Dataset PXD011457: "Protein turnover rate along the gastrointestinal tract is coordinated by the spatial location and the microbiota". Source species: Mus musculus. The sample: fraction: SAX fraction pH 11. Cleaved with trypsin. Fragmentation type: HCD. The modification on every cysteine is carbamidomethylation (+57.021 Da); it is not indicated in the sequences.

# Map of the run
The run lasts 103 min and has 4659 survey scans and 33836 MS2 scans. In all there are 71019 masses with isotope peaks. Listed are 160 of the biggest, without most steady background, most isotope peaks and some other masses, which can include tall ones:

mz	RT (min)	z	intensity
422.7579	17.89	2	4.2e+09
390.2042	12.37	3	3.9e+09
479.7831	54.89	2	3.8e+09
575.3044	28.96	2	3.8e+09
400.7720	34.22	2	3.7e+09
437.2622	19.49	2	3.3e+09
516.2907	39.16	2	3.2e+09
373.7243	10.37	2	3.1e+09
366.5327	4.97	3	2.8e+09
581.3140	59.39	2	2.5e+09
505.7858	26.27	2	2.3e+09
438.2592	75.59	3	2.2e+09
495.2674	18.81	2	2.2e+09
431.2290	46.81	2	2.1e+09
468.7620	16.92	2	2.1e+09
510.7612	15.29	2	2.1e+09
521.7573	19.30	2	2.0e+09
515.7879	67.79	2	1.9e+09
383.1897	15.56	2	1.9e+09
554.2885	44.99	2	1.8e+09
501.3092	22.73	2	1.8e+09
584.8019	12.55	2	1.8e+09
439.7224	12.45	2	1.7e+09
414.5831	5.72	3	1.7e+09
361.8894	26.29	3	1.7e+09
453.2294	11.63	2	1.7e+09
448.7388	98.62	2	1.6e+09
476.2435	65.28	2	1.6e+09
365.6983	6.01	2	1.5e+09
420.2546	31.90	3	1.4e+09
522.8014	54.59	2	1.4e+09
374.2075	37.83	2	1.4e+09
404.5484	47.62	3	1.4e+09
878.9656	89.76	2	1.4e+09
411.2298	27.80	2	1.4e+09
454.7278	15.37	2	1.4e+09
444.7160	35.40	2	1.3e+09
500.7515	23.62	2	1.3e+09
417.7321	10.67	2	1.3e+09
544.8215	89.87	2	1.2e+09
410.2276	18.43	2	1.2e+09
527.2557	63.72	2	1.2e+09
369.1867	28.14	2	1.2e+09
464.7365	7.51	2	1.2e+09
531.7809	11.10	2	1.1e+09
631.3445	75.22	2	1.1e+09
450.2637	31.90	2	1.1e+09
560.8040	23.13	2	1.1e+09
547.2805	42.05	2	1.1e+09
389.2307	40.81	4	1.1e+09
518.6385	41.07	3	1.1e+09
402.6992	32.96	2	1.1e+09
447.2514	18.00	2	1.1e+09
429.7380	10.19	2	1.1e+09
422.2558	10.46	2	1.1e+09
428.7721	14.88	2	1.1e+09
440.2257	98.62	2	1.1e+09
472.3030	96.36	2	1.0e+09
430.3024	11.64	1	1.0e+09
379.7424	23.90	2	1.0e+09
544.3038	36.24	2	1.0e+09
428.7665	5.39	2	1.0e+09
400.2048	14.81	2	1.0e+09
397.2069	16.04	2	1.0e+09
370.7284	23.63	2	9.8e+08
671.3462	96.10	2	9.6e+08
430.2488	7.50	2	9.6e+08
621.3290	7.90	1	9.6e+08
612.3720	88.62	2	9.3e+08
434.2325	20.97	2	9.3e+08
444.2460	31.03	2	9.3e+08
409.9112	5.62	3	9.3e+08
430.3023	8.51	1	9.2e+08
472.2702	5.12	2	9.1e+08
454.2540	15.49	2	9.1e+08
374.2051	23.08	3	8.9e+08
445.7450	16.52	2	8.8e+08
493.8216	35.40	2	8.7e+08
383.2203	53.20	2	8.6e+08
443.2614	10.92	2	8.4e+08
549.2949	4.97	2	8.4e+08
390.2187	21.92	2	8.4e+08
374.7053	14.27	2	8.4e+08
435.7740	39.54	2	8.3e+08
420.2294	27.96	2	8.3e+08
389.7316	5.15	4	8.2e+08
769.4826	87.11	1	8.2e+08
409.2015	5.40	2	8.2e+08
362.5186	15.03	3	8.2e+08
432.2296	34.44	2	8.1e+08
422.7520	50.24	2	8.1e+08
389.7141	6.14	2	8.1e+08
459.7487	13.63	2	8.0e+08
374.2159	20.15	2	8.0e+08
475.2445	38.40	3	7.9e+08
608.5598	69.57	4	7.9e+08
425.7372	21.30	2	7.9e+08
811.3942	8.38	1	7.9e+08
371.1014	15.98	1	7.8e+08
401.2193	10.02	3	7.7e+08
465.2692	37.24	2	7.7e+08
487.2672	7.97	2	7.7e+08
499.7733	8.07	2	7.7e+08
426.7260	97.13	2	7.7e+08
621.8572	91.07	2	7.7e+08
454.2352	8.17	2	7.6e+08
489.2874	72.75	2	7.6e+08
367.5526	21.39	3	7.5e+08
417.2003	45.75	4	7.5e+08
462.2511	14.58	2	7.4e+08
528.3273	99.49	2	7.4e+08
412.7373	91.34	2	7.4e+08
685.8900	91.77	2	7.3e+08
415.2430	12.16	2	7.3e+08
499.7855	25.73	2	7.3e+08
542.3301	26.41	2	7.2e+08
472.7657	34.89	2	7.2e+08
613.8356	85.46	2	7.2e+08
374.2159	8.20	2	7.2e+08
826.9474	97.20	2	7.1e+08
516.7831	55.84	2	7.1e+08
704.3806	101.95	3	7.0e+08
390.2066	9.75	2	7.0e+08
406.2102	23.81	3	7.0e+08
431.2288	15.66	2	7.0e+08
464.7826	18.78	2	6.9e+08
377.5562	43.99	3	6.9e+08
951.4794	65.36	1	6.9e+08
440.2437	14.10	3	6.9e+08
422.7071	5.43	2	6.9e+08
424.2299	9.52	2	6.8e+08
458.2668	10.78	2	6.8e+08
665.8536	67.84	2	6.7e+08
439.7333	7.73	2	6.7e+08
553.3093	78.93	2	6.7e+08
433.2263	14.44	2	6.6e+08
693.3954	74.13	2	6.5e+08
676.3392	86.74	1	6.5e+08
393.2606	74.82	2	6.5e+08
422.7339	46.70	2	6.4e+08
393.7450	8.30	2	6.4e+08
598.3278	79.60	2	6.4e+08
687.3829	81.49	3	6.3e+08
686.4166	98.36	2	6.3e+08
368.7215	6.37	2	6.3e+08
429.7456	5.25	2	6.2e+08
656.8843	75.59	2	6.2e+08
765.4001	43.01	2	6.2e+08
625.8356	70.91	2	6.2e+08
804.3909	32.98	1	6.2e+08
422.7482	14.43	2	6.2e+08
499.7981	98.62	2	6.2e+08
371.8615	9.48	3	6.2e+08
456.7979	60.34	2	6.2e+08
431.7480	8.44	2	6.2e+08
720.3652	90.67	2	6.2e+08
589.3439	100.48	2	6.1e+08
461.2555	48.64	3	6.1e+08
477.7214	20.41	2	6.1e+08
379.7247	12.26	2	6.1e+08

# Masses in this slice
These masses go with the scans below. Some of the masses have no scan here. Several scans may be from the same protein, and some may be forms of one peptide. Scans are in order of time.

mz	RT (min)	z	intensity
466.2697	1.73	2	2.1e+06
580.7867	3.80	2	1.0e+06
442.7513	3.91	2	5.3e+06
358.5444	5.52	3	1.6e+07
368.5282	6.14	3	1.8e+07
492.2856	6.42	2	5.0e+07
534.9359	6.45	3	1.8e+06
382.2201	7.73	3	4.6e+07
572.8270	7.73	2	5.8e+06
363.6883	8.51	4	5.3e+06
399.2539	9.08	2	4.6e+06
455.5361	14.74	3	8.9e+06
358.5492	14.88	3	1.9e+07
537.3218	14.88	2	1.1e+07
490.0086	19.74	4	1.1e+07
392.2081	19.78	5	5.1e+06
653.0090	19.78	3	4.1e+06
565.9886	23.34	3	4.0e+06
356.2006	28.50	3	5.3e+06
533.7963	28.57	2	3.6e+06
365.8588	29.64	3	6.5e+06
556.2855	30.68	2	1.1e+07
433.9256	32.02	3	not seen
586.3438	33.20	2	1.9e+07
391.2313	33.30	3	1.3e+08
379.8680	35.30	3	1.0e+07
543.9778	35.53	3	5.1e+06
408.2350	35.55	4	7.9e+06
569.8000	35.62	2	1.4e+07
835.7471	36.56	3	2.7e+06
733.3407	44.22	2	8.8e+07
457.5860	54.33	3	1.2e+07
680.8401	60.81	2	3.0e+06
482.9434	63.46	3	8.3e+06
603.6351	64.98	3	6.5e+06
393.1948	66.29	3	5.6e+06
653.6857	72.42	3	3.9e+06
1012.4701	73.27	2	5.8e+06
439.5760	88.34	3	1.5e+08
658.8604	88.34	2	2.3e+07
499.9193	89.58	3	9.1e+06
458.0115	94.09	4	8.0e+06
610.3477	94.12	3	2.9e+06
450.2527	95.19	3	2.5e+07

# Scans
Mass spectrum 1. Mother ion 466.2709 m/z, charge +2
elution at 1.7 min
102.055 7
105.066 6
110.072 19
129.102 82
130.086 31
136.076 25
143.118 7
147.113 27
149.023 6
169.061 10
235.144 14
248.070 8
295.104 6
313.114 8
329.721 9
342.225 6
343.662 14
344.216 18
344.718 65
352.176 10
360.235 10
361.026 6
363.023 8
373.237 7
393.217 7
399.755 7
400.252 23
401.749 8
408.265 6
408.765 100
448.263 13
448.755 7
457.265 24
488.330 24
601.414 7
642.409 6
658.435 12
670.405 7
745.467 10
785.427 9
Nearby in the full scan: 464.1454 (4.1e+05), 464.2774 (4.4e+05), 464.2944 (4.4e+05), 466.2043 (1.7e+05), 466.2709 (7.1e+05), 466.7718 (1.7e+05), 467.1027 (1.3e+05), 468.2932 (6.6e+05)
What each peak is: 129.102 is y1-H2O, 130.086 is y1-NH3, 147.113 is y1, 488.330 is y4, 457.265 is p-H2O^2, 658.435 is y6, 745.467 is y7, 169.061 is b2-H2O, 785.427 is b8, 329.721 is y6^2, 401.749 is y8^2, 313.114 is b4-H2O, 393.217 is b8^2, 601.414 is y5, 102.055 is a1, 373.237 is y7^2, 342.225 is GRK internal
Peptide candidates:
1) EGSGLGRKK, probability 99%

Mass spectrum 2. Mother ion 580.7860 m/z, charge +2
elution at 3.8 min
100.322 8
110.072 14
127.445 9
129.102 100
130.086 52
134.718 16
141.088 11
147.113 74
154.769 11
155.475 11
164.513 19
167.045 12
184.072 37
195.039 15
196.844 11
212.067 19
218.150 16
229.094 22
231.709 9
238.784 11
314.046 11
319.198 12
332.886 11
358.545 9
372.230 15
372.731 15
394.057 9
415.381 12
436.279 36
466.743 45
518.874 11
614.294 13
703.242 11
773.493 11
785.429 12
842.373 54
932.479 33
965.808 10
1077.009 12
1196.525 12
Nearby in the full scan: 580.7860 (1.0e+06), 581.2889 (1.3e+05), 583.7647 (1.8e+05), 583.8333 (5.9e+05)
What each peak is: 129.102 is y1-H2O, 147.113 is y1, 842.373 is b8, 130.086 is y1-NH3, 466.743 is y9^2, 932.479 is y9, 229.094 is b2, 212.067 is b2-NH3, 218.150 is y2, 614.294 is PSRGTD internal, 319.198 is y3
Peptide candidates:
1) NNPSRGTDTAK, probability 85%
2) something unlisted, probability 15%

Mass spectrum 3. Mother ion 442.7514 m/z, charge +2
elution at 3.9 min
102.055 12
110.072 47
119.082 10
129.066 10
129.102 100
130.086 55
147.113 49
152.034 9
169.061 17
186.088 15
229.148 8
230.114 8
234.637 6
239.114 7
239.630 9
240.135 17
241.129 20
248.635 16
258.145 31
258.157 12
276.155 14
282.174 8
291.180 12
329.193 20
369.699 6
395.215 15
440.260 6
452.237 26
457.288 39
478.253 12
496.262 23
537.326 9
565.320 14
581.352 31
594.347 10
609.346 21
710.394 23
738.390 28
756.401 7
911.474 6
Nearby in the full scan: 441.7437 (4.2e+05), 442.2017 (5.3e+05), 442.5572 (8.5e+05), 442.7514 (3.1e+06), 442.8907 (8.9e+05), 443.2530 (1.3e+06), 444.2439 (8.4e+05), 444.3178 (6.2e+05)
What each peak is: 129.102 is y1-H2O, 130.086 is y1-NH3, 147.113 is y1, 110.072 is imm. H, 581.352 is a5, 258.145 is y2-H2O, 738.390 is b6, 496.262 is b4, 710.394 is a6, 609.346 is b5, 241.129 is b2-NH3, 248.635 is b4^2, 395.215 is b3, 276.155 is y2, 478.253 is b4-H2O, 258.157 is b2, 102.055 is imm. E, 239.630 is b4-H2O^2, 239.114 is HT internal, 369.699 is b6^2
Peptide candidates:
1) TRHTLEK, probability 99%

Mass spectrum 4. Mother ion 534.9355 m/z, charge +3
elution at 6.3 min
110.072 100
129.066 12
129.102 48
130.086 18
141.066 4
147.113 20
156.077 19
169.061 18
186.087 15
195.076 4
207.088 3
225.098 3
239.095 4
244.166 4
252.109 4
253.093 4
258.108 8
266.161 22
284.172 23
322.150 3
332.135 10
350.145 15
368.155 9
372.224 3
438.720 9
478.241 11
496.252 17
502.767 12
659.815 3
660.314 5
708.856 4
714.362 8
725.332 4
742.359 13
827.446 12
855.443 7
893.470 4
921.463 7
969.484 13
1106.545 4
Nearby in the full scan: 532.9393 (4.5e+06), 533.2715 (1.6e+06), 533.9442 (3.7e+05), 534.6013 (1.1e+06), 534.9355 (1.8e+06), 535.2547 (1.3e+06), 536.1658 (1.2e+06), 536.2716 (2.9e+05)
What each peak is: 110.072 is imm. H, 129.102 is y1-H2O, 284.172 is y2, 266.161 is y2-H2O, 147.113 is y1, 169.061 is b2-NH3, 130.086 is y1-NH3, 496.252 is y4, 350.145 is HPD internal, 186.087 is b2, 969.484 is b10, 742.359 is b8, 129.066 is AG internal, 827.446 is a9, 478.241 is y4-H2O, 714.362 is a8, 855.443 is b9, 660.314 is b13^2 13C, 252.109 is NH internal, 725.332 is b8-NH3, 1106.545 is b11, 708.856 is y13^2, 253.093 is DH internal, 659.815 is b13^2, 225.098 is b3-H2O
Peptide candidates:
1) GQGSRAGQINHPDHK via the M+1 peak, probability 99%

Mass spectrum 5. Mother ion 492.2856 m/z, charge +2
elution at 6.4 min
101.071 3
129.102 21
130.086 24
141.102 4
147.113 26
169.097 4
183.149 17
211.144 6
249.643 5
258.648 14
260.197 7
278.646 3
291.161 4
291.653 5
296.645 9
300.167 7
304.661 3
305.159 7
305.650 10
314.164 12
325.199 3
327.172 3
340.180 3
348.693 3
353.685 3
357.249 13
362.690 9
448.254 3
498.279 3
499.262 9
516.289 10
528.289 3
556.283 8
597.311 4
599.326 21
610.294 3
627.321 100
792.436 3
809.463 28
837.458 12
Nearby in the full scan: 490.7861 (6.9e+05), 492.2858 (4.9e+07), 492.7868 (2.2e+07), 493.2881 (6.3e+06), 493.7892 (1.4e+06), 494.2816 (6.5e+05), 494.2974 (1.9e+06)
What each peak is: 627.321 is b6, 809.463 is a8, 147.113 is y1, 130.086 is y1-NH3, 599.326 is a6, 129.102 is y1-H2O, 183.149 is PL-CO internal, 357.249 is y3, 314.164 is b6^2, 837.458 is b8, 305.650 is b6-NH3^2, 499.262 is b5, 362.690 is b7^2, 556.283 is PRSSQ internal, 305.159 is b6-H2O^2, 260.197 is y2, 211.144 is PL internal, 141.102 is a2, 169.097 is b2, 610.294 is b6-NH3, 325.199 is b3, 448.254 is y8-NH3^2, 353.685 is b7-H2O^2, 101.071 is imm. Q
Peptide candidates:
1) APRSSQPLK, probability 99%

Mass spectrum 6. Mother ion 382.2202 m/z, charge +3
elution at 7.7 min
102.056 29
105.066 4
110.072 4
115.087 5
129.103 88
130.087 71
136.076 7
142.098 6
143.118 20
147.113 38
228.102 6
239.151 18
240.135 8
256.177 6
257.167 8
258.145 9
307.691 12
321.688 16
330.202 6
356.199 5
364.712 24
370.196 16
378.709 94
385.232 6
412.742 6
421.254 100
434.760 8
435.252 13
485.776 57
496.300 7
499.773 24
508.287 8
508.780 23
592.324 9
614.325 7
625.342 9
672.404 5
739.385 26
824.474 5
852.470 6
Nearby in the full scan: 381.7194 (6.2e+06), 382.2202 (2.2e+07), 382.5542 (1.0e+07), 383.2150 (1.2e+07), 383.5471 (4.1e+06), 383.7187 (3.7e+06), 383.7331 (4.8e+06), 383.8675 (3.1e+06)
What each peak is: 378.709 is b6^2, 129.103 is y1-H2O, 130.087 is y1-NH3, 147.113 is y1, 102.056 is imm. E, 739.385 is b6-NH3, 499.773 is b8^2, 239.151 is b2-NH3, 321.688 is b5^2, 370.196 is b6-NH3^2, 435.252 is b7^2, 258.145 is y2-H2O, 625.342 is b5-NH3, 257.167 is b4^2, 496.300 is b4-NH3, 256.177 is b2, 852.470 is b7-NH3
Peptide candidates:
1) VRTRENLEK, probability 99%

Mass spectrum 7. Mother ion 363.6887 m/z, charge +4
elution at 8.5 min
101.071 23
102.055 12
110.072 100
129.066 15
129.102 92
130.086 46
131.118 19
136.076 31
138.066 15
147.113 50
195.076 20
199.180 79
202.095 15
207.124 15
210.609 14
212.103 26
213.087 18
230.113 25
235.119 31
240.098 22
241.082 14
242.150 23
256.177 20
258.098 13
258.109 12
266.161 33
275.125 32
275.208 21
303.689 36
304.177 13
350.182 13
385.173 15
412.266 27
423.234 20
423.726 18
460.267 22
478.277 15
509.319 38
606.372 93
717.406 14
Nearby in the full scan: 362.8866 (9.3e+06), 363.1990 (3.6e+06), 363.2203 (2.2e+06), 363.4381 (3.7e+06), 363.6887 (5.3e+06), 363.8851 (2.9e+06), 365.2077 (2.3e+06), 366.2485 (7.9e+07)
What each peak is: no assignments
Peptide candidates: none found

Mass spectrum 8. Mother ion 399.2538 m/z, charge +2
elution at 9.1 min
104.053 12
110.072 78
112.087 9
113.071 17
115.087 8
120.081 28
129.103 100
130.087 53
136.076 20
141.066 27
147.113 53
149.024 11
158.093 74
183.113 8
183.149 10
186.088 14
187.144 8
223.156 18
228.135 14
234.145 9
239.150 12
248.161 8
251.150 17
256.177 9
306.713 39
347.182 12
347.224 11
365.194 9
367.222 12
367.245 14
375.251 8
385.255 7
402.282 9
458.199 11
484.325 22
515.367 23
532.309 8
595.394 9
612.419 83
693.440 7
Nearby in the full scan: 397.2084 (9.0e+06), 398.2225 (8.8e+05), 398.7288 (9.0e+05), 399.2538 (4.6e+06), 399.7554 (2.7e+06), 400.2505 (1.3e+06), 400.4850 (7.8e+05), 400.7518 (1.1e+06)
What each peak is: 129.103 is y1-H2O, 612.419 is y5, 158.093 is a2, 130.087 is y1-NH3, 147.113 is y1, 306.713 is y5^2, 515.367 is y4, 367.245 is PLR internal, 186.088 is b2, 112.087 is imm. R-NH3, 595.394 is y5-NH3, 402.282 is y3, 256.177 is RV internal, 385.255 is y3-NH3
Peptide candidates:
1) NAPLRVK, probability 95%

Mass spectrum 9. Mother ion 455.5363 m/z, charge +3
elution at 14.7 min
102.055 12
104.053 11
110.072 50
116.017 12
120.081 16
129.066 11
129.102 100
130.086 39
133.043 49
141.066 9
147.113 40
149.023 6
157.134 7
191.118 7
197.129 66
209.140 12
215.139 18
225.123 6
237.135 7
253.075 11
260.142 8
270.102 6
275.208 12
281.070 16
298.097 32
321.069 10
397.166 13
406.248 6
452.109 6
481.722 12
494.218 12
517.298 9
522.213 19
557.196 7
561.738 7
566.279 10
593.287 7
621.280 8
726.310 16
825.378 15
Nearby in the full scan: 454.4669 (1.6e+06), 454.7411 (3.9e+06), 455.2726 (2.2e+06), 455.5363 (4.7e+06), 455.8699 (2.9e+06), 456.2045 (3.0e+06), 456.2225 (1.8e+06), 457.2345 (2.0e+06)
What each peak is: 129.102 is y1-H2O, 110.072 is imm. H, 133.043 is imm. C(cam), 147.113 is y1, 130.086 is y1-NH3, 522.213 is b4-H2O, 215.139 is a2, 726.310 is y5, 825.378 is y6, 397.166 is CHV internal, 481.722 is y7^2, 275.208 is y2, 102.055 is a1, 104.053 is imm. M, 566.279 is y4, 621.280 is b5-H2O, 561.738 is y8^2, 557.196 is CHVC internal, 225.123 is b2-H2O, 406.248 is y3, 452.109 is CCM internal
Peptide candidates:
1) ELCHVCCMKK, probability 99%

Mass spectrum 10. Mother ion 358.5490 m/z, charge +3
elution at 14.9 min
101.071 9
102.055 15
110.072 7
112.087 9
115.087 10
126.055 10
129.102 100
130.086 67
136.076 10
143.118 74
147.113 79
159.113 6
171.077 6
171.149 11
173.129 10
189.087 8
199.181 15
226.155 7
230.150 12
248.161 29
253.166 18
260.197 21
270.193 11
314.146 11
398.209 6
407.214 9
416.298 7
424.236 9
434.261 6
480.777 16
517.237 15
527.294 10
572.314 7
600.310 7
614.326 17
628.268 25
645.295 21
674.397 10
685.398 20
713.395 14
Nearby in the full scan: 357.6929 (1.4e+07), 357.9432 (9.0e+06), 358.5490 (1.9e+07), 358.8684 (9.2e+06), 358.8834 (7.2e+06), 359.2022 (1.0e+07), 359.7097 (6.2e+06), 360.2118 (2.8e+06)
What each peak is: 129.102 is y1-H2O, 147.113 is y1, 130.086 is y1-NH3, 248.161 is y2, 480.777 is y8^2, 102.055 is imm. E, 199.181 is a2, 230.150 is y2-H2O, 527.294 is LRQE internal, 101.071 is imm. Q, 424.236 is y7^2, 112.087 is imm. R-NH3, 434.261 is y4
Peptide candidates:
1) LLRQESVTK, probability 99%

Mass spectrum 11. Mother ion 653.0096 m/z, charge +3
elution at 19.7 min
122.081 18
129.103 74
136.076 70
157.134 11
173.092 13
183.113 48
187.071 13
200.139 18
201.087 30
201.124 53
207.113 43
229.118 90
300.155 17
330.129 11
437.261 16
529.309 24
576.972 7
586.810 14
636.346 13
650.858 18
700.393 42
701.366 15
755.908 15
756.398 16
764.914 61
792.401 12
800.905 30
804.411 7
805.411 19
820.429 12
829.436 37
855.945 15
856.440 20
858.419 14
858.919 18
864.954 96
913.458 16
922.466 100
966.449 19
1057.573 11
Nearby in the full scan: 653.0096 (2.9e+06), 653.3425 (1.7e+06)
What each peak is: 922.466 is y17^2, 864.954 is y16^2, 229.118 is b2, 129.103 is y1-H2O, 764.914 is y14^2, 201.124 is a2, 700.393 is y13^2, 829.436 is y15^2, 201.087 is AE internal, 529.309 is y4, 856.440 is y16-NH3^2, 650.858 is y12^2, 300.155 is b3, 913.458 is y17-H2O^2, 756.398 is y14-NH3^2, 755.908 is y14-H2O^2, 855.945 is y16-H2O^2, 173.092 is AE-CO internal, 187.071 is DA internal, 820.429 is y15-H2O^2, 330.129 is AEE internal, 1057.573 is y10, 576.972 is y16^3
Peptide candidates:
1) LDAEEVSRGQGTGKPREK, probability 90%

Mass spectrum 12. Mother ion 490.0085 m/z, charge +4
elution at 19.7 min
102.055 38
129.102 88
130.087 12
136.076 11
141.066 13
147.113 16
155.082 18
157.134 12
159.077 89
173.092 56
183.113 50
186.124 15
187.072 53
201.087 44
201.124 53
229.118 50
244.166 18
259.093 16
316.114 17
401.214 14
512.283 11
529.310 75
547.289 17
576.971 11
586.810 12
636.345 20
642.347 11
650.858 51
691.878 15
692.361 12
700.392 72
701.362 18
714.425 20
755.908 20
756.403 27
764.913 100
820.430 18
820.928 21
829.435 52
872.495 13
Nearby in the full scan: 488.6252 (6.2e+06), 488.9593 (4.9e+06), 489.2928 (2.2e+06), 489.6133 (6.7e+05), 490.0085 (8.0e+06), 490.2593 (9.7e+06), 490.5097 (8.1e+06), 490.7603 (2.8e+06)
Same neutral mass as scan 11, in a different charge state and at about the same time. The peaks in common include scan 11's b2, y4, y12^2, y13^2, y14^2, y15^2 and y16^3.
What each peak is: 764.913 is y14^2, 159.077 is GT internal, 129.102 is y1-H2O, 529.310 is y4, 700.392 is y13^2, 173.092 is AE-CO internal, 187.072 is DA internal, 201.124 is a2, 829.435 is y15^2, 650.858 is y12^2, 229.118 is b2, 201.087 is AE internal, 102.055 is imm. E, 756.403 is y14-NH3^2, 820.928 is y15-NH3^2, 714.425 is y6, 755.908 is y14-H2O^2, 820.430 is y15-H2O^2, 316.114 is DAE internal, 259.093 is EE internal, 147.113 is y1, 186.124 is GK internal, 691.878 is y13-NH3^2, 141.066 is GT-H2O internal, 872.495 is y8, 130.087 is y1-NH3, 576.971 is y16^3, 512.283 is y4-NH3, 642.347 is y12-NH3^2
Peptide candidates:
1) LDAEEVSRGQGTGKPREK, probability 99%

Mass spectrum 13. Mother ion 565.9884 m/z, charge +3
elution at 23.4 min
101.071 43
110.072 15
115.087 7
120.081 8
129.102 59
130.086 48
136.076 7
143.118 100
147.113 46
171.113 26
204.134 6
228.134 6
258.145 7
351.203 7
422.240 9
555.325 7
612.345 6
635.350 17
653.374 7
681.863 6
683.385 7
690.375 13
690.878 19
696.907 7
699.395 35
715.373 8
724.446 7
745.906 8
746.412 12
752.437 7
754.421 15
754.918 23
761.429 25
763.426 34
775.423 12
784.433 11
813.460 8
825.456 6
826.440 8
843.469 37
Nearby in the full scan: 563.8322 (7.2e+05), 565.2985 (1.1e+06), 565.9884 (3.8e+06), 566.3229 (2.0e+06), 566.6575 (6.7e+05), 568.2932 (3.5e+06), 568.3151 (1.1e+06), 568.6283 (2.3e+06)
What each peak is: 143.118 is a2, 129.102 is y1-H2O, 130.086 is y1-NH3, 147.113 is y1, 101.071 is imm. Q, 843.469 is y7, 699.395 is y12^2, 763.426 is y13^2, 171.113 is b2, 754.918 is y13-NH3^2, 690.878 is y12-NH3^2, 754.421 is y13-H2O^2, 775.423 is b14^2, 746.412 is y6, 422.240 is y7^2, 826.440 is y7-NH3, 653.374 is b6, 752.437 is b7, 724.446 is a7, 555.325 is PRTVT internal, 258.145 is y2-H2O, 825.456 is y7-H2O, 228.134 is VQ internal
Peptide candidates:
1) AVQPRTVTPLRNSEK, probability 99%

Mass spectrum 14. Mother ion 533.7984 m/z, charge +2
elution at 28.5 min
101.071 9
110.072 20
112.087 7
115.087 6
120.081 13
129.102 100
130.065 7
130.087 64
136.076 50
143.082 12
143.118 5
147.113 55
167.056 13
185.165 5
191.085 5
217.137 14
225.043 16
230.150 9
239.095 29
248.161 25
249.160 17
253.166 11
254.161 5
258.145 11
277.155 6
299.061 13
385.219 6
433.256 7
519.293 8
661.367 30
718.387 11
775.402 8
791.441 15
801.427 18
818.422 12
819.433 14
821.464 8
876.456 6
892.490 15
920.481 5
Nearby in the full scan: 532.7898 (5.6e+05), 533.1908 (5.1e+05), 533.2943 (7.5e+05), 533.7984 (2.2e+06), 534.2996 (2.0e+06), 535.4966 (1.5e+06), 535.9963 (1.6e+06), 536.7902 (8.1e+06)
What each peak is: 129.102 is y1-H2O, 130.087 is y1-NH3, 147.113 is y1, 136.076 is imm. Y, 661.367 is b5, 248.161 is y2, 801.427 is b7-H2O, 249.160 is a2, 791.441 is a7, 892.490 is a8, 819.433 is b7, 718.387 is b6, 230.150 is y2-H2O, 433.256 is b3, 112.087 is imm. R-NH3, 277.155 is b2, 385.219 is RLD internal, 920.481 is b8
Peptide candidates:
1) YLRLDGTTK, probability 99%

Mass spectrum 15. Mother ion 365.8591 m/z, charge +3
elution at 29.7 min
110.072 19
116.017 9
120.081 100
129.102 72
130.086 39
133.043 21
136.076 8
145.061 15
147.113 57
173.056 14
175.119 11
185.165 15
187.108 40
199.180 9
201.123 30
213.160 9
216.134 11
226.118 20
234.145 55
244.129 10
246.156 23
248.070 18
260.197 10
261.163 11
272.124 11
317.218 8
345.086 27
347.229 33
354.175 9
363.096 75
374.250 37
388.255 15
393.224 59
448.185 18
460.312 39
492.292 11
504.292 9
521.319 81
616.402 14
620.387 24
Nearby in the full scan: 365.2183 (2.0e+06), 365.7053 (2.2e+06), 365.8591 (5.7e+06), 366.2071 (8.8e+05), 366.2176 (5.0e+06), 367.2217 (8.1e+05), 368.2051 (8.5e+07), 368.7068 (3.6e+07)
What each peak is: 120.081 is imm. F, 521.319 is y4, 363.096 is b3, 129.102 is y1-H2O, 147.113 is y1, 130.086 is y1-NH3, 374.250 is y3, 345.086 is b3-H2O, 620.387 is y5, 133.043 is a1, 248.070 is b2, 185.165 is IV-CO internal, 261.163 is y4^2, 213.160 is IV internal, 504.292 is y4-NH3
Peptide candidates:
1) CSDIVFARK, probability 99%

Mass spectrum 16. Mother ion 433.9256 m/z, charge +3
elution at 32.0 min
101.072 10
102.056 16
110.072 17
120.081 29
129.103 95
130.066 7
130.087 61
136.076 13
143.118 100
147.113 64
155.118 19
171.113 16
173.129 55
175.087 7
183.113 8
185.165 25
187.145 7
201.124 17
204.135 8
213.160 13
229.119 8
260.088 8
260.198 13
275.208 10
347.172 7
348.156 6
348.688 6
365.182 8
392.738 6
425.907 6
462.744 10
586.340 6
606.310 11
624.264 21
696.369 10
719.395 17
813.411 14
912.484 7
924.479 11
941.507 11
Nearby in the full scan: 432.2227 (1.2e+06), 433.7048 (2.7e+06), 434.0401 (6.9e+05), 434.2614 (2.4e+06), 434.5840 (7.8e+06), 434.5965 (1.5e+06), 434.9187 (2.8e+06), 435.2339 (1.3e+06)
What each peak is: 129.103 is y1-H2O, 147.113 is y1, 130.087 is y1-NH3, 102.056 is imm. E, 260.198 is y2, 924.479 is b8-NH3, 941.507 is b8, 462.744 is b8-NH3^2, 696.369 is b6-NH3, 586.340 is y10^2, 348.688 is b6-NH3^2
Peptide candidates:
1) KIREGEVEVLK, probability 90%

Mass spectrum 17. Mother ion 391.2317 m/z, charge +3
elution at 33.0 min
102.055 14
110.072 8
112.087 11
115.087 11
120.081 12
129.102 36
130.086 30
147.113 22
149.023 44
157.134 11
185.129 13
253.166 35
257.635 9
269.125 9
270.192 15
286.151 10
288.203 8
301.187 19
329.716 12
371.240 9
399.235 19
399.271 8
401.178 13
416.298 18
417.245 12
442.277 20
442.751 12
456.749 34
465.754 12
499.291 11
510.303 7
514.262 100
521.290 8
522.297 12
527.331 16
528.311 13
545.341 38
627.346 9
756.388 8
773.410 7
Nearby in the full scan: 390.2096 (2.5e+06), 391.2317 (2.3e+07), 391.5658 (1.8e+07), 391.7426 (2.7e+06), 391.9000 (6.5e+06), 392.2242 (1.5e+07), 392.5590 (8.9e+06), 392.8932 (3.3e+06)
What each peak is: 514.262 is b4, 545.341 is y4, 129.102 is y1-H2O, 253.166 is b2-NH3, 456.749 is b7^2, 130.086 is y1-NH3, 147.113 is y1, 399.235 is b3, 416.298 is y3, 527.331 is y4-H2O, 270.192 is b2, 102.055 is imm. E, 528.311 is y4-NH3, 401.178 is RED internal, 329.716 is y5^2, 112.087 is imm. R-NH3, 286.151 is RE internal, 371.240 is a3, 627.346 is b5, 257.635 is b4^2, 399.271 is y3-NH3, 756.388 is b6, 521.290 is y8-NH3^2
Peptide candidates:
1) LREDLERLK, probability 99%

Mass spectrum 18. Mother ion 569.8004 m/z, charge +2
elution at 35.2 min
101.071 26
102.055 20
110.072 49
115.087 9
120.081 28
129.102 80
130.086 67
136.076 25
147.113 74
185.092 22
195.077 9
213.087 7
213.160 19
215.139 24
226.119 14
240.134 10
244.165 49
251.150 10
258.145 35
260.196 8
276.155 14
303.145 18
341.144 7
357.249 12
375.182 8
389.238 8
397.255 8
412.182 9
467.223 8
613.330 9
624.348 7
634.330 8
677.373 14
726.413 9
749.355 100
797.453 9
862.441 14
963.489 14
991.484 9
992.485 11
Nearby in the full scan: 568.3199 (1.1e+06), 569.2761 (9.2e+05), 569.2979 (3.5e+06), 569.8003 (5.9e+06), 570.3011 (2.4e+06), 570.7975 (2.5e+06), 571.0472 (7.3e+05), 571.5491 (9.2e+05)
What each peak is: 749.355 is b6, 129.102 is y1-H2O, 147.113 is y1, 130.086 is y1-NH3, 258.145 is y2-H2O, 136.076 is imm. Y, 102.055 is imm. E, 303.145 is b2-NH3, 963.489 is a8, 862.441 is b7, 276.155 is y2, 992.485 is b8 13C, 991.484 is b8, 389.238 is y3, 375.182 is b6^2, 634.330 is b5
Peptide candidates:
1) YRSLNDLEK via the M+1 peak, probability 98%

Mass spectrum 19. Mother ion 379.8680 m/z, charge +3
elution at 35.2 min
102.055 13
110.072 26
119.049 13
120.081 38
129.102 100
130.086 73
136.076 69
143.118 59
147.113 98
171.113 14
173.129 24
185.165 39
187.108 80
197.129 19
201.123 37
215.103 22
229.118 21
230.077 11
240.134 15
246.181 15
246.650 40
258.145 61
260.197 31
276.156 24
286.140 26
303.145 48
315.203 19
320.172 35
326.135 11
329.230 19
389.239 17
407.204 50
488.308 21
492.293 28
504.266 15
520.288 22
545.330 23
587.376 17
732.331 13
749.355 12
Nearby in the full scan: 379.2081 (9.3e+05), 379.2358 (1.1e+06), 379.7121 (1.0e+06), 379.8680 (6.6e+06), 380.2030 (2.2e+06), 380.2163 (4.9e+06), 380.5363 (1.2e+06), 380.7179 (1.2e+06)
What each peak is: 129.102 is y1-H2O, 147.113 is y1, 130.086 is y1-NH3, 136.076 is imm. Y, 258.145 is y2-H2O, 407.204 is b3, 303.145 is b2-NH3, 201.123 is SL internal, 320.172 is b2, 492.293 is a4, 276.156 is y2, 173.129 is SL-CO internal, 520.288 is b4, 229.118 is DL internal, 389.239 is y3, 504.266 is y4, 102.055 is imm. E, 732.331 is b6-NH3, 749.355 is b6, 230.077 is ND internal
Peptide candidates:
1) YRSLNDLEK, probability 99%

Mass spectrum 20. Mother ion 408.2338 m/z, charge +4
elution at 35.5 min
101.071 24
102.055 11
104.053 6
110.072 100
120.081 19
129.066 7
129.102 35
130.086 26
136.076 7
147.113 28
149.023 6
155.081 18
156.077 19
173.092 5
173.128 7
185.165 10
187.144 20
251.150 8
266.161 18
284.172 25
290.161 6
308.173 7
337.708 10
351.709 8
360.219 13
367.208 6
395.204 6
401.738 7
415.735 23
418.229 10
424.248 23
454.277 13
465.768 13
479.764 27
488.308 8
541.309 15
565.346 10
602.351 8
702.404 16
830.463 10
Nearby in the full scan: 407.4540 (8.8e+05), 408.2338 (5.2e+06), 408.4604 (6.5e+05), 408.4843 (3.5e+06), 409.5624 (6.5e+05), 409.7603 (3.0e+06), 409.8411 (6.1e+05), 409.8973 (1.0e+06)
What each peak is: 110.072 is imm. H, 129.102 is y1-H2O, 147.113 is y1, 479.764 is b8-H2O^2, 130.086 is y1-NH3, 284.172 is y2, 101.071 is imm. Q, 415.735 is b7-H2O^2, 266.161 is y2-H2O, 702.404 is b6-H2O, 541.309 is y5, 454.277 is y4, 102.055 is a1, 565.346 is b5-H2O, 830.463 is b7-H2O, 251.150 is LH internal, 351.709 is b6-H2O^2, 308.173 is GLH internal, 395.204 is SGLH internal, 173.092 is a2
Peptide candidates:
1) EALIRHQQLSGLHK, probability 90%

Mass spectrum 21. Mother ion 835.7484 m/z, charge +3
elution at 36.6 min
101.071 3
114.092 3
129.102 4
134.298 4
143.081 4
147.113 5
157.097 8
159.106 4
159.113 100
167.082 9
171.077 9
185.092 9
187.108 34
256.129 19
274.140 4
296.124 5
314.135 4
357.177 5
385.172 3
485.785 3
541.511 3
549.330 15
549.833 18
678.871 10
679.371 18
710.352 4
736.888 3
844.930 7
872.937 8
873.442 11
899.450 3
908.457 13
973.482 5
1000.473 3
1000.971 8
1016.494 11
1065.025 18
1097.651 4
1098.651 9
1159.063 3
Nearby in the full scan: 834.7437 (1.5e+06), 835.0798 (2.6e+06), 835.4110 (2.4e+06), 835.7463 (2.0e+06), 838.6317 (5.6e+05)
What each peak is: no assignments
Peptide candidates: no peptide assigned

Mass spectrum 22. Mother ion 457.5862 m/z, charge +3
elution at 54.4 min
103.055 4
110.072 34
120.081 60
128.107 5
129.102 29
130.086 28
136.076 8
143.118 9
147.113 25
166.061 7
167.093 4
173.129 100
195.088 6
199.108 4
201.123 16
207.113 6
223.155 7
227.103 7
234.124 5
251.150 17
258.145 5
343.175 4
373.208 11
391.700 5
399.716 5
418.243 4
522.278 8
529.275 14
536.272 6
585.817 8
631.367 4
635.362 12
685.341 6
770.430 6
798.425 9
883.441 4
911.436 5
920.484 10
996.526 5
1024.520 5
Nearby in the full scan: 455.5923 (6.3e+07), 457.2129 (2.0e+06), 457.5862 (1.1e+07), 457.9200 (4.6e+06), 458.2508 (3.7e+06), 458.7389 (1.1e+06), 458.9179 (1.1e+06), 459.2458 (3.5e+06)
What each peak is: 173.129 is a2, 110.072 is imm. H, 129.102 is y1-H2O, 130.086 is y1-NH3, 147.113 is y1, 251.150 is LH internal, 201.123 is b2, 529.275 is y8^2, 373.208 is y3, 920.484 is y7, 136.076 is imm. Y, 585.817 is y9^2, 522.278 is HLRD internal, 223.155 is LH-CO internal, 227.103 is PE internal, 536.272 is y4, 258.145 is y2-H2O, 199.108 is PE-CO internal, 418.243 is b7^2
Peptide candidates:
1) SLLHLRDYPEK, probability 99%

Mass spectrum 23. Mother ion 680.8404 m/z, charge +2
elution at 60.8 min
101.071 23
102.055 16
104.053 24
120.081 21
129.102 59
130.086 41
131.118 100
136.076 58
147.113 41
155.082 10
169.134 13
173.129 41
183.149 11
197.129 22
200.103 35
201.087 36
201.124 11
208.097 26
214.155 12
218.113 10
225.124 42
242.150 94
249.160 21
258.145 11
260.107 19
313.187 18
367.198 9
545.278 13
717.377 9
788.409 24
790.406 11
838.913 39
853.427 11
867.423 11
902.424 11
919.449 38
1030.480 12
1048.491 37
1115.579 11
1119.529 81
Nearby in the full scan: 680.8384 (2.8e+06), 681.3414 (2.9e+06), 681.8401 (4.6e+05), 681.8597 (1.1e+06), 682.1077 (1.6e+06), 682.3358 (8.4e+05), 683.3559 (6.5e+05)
What each peak is: 242.150 is b2, 1119.529 is y10, 225.124 is b2-NH3, 919.449 is y8, 1048.491 is y9, 201.087 is y2-NH3, 200.103 is y2-H2O, 104.053 is imm. M, 788.409 is y7, 101.071 is imm. Q, 313.187 is b3, 102.055 is imm. E, 545.278 is y5, 214.155 is a2, 1030.480 is y9-H2O, 902.424 is y8-NH3, 218.113 is y2
Peptide candidates:
1) LQAEMSRPVMQA, probability 99%

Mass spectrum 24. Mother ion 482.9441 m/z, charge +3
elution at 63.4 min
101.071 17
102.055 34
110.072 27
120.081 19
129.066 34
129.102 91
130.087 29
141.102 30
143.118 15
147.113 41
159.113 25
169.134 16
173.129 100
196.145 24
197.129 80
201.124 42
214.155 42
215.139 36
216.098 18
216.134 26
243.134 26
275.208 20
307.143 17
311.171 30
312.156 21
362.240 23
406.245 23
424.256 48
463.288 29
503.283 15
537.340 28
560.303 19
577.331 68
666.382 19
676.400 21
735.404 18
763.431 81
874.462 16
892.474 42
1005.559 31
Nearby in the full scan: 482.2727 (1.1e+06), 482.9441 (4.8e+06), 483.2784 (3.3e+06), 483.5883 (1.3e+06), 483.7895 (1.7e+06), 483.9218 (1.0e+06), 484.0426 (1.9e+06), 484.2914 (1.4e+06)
What each peak is: 173.129 is IS-CO internal, 129.102 is y1-H2O, 763.431 is y7, 577.331 is y5, 424.256 is b4-H2O, 214.155 is a2, 201.124 is IS internal, 892.474 is y8, 147.113 is y1, 215.139 is LE-CO internal, 102.055 is imm. E, 1005.559 is y9, 311.171 is b3-H2O, 130.087 is y1-NH3, 463.288 is y4, 537.340 is b5-H2O, 243.134 is LE internal, 216.134 is SK internal, 362.240 is y3, 676.400 is y6, 312.156 is b3-NH3, 275.208 is y2, 560.303 is y5-NH3, 666.382 is b6-H2O, 216.098 is NT internal, 101.071 is a1, 874.462 is y8-H2O, 503.283 is y9^2
Peptide candidates:
1) QISILESVNTSKK, probability 99%

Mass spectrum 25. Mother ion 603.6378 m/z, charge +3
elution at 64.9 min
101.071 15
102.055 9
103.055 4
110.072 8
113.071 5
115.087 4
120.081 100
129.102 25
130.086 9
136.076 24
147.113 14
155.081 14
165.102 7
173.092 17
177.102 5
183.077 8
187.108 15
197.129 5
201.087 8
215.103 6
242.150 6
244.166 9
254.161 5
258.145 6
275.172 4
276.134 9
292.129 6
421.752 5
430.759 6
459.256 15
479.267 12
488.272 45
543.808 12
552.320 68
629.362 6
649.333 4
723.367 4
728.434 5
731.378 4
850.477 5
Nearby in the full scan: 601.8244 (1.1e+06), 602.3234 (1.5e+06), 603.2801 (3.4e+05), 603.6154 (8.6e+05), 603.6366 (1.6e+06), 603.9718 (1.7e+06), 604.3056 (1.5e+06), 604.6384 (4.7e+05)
What each peak is: 120.081 is imm. F, 552.320 is y9^2, 129.102 is y1-H2O, 173.092 is a2, 101.071 is imm. Q, 147.113 is y1, 543.808 is y9-NH3^2, 276.134 is FQ internal, 130.086 is y1-NH3, 102.055 is a1, 201.087 is b2, 183.077 is b2-H2O, 254.161 is PR internal, 850.477 is y7, 731.378 is y12^2
Peptide candidates:
1) EAFQDDPRFLTARDK, probability 90%

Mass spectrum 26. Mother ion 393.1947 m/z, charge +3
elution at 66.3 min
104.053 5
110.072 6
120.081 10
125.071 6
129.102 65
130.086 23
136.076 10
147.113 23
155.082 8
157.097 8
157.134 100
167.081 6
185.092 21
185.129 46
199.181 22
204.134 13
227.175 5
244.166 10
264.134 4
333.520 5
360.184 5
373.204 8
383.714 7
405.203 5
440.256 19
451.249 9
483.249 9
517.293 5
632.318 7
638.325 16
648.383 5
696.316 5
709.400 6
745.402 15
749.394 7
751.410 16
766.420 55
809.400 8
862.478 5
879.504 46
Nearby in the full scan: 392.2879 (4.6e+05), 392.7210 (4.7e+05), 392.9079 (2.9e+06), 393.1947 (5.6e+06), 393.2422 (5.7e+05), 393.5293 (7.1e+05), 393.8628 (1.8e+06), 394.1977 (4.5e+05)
What each peak is: 129.102 is y1-H2O, 147.113 is y1, 130.086 is y1-NH3, 185.092 is a2, 745.402 is y6-CH4SO, 483.249 is y8^2, 451.249 is y8-CH4SO^2, 373.204 is y6-CH4SO^2, 809.400 is y6, 632.318 is y5-CH4SO, 696.316 is y5, 405.203 is y6^2, 104.053 is imm. M, 517.293 is y4-CH4SO
Peptide candidates:
1) DPGVLDRMM[+15.9949]K, probability 45%
2) DPGVLDRM[+15.9949]MK, probability 45%
The doubt is over which residue is modified.

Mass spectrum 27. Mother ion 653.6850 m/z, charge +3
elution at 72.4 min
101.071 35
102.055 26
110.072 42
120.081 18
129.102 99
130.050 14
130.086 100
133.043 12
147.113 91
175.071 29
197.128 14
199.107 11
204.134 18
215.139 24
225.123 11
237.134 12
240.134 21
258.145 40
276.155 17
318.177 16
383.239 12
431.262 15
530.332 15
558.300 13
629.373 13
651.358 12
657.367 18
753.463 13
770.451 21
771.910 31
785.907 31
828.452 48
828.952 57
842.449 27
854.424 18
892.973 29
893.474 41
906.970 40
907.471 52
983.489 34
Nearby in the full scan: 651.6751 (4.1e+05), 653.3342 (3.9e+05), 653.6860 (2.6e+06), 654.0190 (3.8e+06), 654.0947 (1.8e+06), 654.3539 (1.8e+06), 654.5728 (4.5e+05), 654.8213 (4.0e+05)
What each peak is: 130.086 is y1-NH3, 129.102 is y1-H2O, 147.113 is y1, 907.471 is b16^2 13C, 906.970 is b16^2, 258.145 is y2-H2O, 101.071 is imm. Q, 983.489 is b9, 785.907 is b14^2, 842.449 is b15^2, 102.055 is a1, 215.139 is a2, 120.081 is imm. F, 276.155 is y2, 651.358 is b6-H2O, 225.123 is b2-H2O
Peptide candidates:
1) ELQRAAAQDQVRGFLEK, probability 90%

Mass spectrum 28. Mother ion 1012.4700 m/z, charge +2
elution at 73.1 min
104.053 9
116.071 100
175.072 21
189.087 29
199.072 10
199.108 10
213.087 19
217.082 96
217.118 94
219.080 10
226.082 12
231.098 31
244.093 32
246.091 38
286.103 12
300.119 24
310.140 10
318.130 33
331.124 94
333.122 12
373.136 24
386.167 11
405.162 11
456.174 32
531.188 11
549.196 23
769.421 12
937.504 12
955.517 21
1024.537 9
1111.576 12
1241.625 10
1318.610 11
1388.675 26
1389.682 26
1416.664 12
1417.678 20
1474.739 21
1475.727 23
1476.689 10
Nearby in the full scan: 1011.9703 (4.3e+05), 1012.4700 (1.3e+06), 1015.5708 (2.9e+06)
What each peak is: 116.071 is y1, 217.082 is b2, 217.118 is y2, 331.124 is b3, 246.091 is NM internal, 318.130 is SET internal, 244.093 is EN internal, 231.098 is ET internal, 189.087 is a2, 300.119 is SET-H2O internal, 549.196 is b5, 175.072 is SS internal, 1474.739 is y14, 213.087 is ET-H2O internal, 226.082 is EN-H2O internal, 333.122 is NMS internal, 405.162 is SSET internal, 531.188 is b5-H2O, 199.108 is y2-H2O, 219.080 is MS internal, 199.072 is b2-H2O, 104.053 is imm. M
Peptide candidates:
1) SENMSPVLRDSTVSSSETP via the M+1 peak, probability 90%

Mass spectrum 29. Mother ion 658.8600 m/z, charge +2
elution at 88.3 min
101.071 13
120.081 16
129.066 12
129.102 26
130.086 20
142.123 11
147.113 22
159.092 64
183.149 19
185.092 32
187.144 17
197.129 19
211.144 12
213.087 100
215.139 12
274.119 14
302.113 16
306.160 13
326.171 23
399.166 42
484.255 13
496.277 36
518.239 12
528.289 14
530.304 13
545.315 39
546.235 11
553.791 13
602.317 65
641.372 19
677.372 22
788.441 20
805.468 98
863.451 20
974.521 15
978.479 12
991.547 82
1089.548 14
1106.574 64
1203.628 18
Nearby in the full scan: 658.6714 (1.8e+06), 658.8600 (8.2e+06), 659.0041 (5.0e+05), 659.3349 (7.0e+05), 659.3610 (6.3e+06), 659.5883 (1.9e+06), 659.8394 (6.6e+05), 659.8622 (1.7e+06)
What each peak is: 213.087 is PD internal, 805.468 is y6, 991.547 is y7, 602.317 is y9^2, 1106.574 is y8, 159.092 is imm. W, 399.166 is PDW internal, 545.315 is y4, 496.277 is y7^2, 185.092 is PD-CO internal, 129.102 is y1-H2O, 326.171 is b3, 147.113 is y1, 130.086 is y1-NH3, 788.441 is y6-NH3, 183.149 is a2, 641.372 is y5-NH3, 1203.628 is y9, 302.113 is DW internal, 120.081 is imm. F, 974.521 is y7-NH3, 1089.548 is y8-NH3, 274.119 is DW-CO internal, 528.289 is y4-NH3, 101.071 is imm. Q, 553.791 is y8^2, 211.144 is b2, 546.235 is PDWF internal
Peptide candidates:
1) IPDWFLNRQK, probability 99%

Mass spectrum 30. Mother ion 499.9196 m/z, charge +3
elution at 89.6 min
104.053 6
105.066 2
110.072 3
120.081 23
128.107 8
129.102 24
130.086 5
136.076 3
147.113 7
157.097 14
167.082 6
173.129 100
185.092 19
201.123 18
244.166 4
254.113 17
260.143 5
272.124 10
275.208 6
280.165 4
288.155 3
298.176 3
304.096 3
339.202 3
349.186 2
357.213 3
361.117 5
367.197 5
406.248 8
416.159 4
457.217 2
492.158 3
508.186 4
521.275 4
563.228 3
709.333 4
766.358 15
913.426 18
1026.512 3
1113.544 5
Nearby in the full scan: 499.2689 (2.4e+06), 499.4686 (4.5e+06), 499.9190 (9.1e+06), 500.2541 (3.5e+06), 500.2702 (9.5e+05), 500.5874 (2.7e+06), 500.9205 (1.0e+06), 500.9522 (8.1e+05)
What each peak is: 173.129 is a2, 129.102 is y1-H2O, 120.081 is imm. F, 185.092 is SP internal, 913.426 is y8, 201.123 is b2, 254.113 is SPS-H2O internal, 766.358 is y7, 157.097 is SP-CO internal, 272.124 is SPS internal, 406.248 is y3, 147.113 is y1, 275.208 is y2, 167.082 is SP-H2O internal, 104.053 is imm. M, 130.086 is y1-NH3, 260.143 is MK internal, 361.117 is GGMD internal, 1113.544 is y10, 367.197 is b4-H2O, 521.275 is y4, 280.165 is ISP-H2O internal, 709.333 is y6, 1026.512 is y9, 288.155 is b3, 304.096 is GMD internal, 298.176 is ISP internal, 457.217 is y8^2
Peptide candidates:
1) SISPSIFGGMDMKK, probability 99%

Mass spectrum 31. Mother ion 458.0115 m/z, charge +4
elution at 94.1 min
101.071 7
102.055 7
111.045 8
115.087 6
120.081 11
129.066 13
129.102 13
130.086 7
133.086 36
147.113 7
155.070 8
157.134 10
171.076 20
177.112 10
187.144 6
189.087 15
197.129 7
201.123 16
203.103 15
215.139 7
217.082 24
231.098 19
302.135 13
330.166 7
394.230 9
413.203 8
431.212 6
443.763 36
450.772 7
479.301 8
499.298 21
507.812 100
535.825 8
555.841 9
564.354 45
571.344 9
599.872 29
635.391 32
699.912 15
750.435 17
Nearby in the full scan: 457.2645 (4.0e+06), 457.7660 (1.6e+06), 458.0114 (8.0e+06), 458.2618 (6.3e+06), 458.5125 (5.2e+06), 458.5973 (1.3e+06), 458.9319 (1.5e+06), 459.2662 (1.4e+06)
What each peak is: 507.812 is y9^2, 564.354 is y10^2, 635.391 is y12^2, 599.872 is y11^2, 217.082 is b2, 499.298 is y9-NH3^2, 231.098 is TE internal, 750.435 is y14^2, 203.103 is TE-CO internal, 189.087 is a2, 699.912 is y13^2, 129.102 is y1-H2O, 129.066 is GA internal, 302.135 is TEA internal, 555.841 is y10-NH3^2, 413.203 is b4-H2O, 479.301 is y8^2, 101.071 is imm. Q, 102.055 is imm. E, 215.139 is IT internal, 130.086 is y1-NH3, 147.113 is y1, 197.129 is IT-H2O internal, 330.166 is b3, 187.144 is IT-CO internal, 431.212 is b4
Peptide candidates:
1) TDITEAALGALRQSRVK, probability 99%

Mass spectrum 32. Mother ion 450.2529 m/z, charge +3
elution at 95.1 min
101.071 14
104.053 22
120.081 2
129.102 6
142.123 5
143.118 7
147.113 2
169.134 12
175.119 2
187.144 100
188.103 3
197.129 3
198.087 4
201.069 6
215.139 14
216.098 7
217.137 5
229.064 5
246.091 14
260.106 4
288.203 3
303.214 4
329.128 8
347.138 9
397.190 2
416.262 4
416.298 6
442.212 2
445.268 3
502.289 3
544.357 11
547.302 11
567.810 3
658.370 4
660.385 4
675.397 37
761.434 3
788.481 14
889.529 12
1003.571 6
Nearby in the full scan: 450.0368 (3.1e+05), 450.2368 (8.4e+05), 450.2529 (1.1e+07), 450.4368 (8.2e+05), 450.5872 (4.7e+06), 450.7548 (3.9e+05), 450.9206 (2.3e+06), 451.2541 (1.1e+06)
What each peak is: 187.144 is a2, 675.397 is y5, 104.053 is imm. M, 246.091 is MN internal, 101.071 is imm. Q, 788.481 is y6, 215.139 is b2, 889.529 is y7, 544.357 is y4, 347.138 is MNT internal, 329.128 is MNT-H2O internal, 216.098 is NT internal, 129.102 is y1-H2O, 1003.571 is y8, 416.298 is y3, 198.087 is NT-H2O internal, 303.214 is y2, 260.106 is MQ internal, 658.370 is y5-NH3, 502.289 is y8^2, 188.103 is NT-CO internal, 567.810 is y9^2, 197.129 is b2-H2O, 445.268 is y7^2, 442.212 is b4-H2O, 147.113 is y1
Peptide candidates:
1) TLMNTIMQLRK, probability 99%

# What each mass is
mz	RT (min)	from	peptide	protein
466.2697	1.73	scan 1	EGSGLGRKK	Rbm10
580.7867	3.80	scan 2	NNPSRGTDTAK	Plekha6
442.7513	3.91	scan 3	TRHTLEK	Cavin1
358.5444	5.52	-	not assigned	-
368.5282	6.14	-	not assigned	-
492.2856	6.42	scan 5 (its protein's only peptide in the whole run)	APRSSQPLK	Mpst (rests on one peptide)
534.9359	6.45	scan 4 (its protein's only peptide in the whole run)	GQGSRAGQINHPDHK via the M+1 peak	Scyl1 (rests on one peptide)
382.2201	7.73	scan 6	VRTRENLEK	Cavin1
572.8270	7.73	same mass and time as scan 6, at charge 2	VRTRENLEK	Cavin1
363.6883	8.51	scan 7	not assigned	-
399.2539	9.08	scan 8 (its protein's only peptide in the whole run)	NAPLRVK	Arhgef11 (rests on one peptide)
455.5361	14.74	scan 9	ELCHVCCMKK	Adam10
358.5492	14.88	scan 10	LLRQESVTK	Cul5
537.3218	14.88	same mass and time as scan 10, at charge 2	LLRQESVTK	Cul5
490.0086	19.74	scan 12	LDAEEVSRGQGTGKPREK	Fdxr
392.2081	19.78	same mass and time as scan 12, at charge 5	LDAEEVSRGQGTGKPREK	Fdxr
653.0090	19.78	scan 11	LDAEEVSRGQGTGKPREK	Fdxr
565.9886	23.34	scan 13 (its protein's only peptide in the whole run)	AVQPRTVTPLRNSEK	Cnst (rests on one peptide)
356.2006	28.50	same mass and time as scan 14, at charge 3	YLRLDGTTK	Smarca4 (or a close relative)
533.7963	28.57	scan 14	YLRLDGTTK	Smarca4 (or a close relative)
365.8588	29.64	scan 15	CSDIVFARK	Pdcd6ip
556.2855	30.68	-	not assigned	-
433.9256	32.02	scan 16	KIREGEVEVLK	Cavin1
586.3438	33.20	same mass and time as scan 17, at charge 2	LREDLERLK	Rps18
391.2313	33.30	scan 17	LREDLERLK	Rps18
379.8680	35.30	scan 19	YRSLNDLEK	Smarca4
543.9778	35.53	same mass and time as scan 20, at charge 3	EALIRHQQLSGLHK	Rbm10
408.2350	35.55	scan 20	EALIRHQQLSGLHK	Rbm10
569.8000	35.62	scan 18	YRSLNDLEK via the M+1 peak	Smarca4
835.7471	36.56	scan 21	not assigned	-
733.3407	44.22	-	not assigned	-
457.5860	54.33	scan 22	SLLHLRDYPEK	Agpat4
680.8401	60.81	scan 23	LQAEMSRPVMQA	Nosip
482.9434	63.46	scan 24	QISILESVNTSKK	Ufl1
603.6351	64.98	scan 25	EAFQDDPRFLTARDK	Cul5
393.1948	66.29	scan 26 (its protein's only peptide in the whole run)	DPGVLDRMM[+15.9949]K (site uncertain)	S100a11 (rests on one peptide)
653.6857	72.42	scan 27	ELQRAAAQDQVRGFLEK	Nosip
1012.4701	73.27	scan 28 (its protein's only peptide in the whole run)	SENMSPVLRDSTVSSSETP via the M+1 peak	Fadd (rests on one peptide)
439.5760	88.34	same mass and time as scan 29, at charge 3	IPDWFLNRQK	Rps18
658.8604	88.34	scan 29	IPDWFLNRQK	Rps18
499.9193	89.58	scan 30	SISPSIFGGMDMKK	Mcm5
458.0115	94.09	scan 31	TDITEAALGALRQSRVK	Fdxr
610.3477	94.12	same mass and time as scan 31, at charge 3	TDITEAALGALRQSRVK	Fdxr
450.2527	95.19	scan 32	TLMNTIMQLRK	Smarca4 (or a close relative)

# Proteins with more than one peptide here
- Scans 1 and 20: 2 peptides of RNA-binding protein 10 (Rbm10, Q99KG3). These scans cover residues 772-785 and 873-881 of its 930 residues.
- Scans 3, 6 and 16: 3 peptides of Caveolae-associated protein 1 (Cavin1, O54724). These scans cover residues 248-256, 268-274 and 329-339 of its 392 residues.
- Scans 10 and 25: 2 peptides of Cullin-5 (Cul5, Q9D5V5). These scans cover residues 29-37 and 357-371 of its 780 residues.
- Scans 11, 12 and 31: 2 peptides of NADPH:adrenodoxin oxidoreductase, mitochondrial (Fdxr, Q61578). These scans cover residues 208-224 and 464-481 of its 494 residues.
- Scans 14, 18, 19 and 32: 3 peptides of SWI/SNF-related matrix-associated actin-dependent regulator of chromatin subfamily A member 4 (Smarca4, Q3TKT4). These scans cover residues 1034-1044, 1123-1131 and 1485-1493 of its 1613 residues. 2 of the peptides could also come from a close relative.
- Scans 17 and 29: 2 peptides of Small ribosomal subunit protein uS13 (Rps18, P62270). These scans cover residues 79-88 and 107-115 of its 152 residues.
- Scans 23 and 27: 2 peptides of Nitric oxide synthase-interacting protein (Nosip, Q9D6T0). These scans cover residues 101-117 and 290-301 of its 301 residues.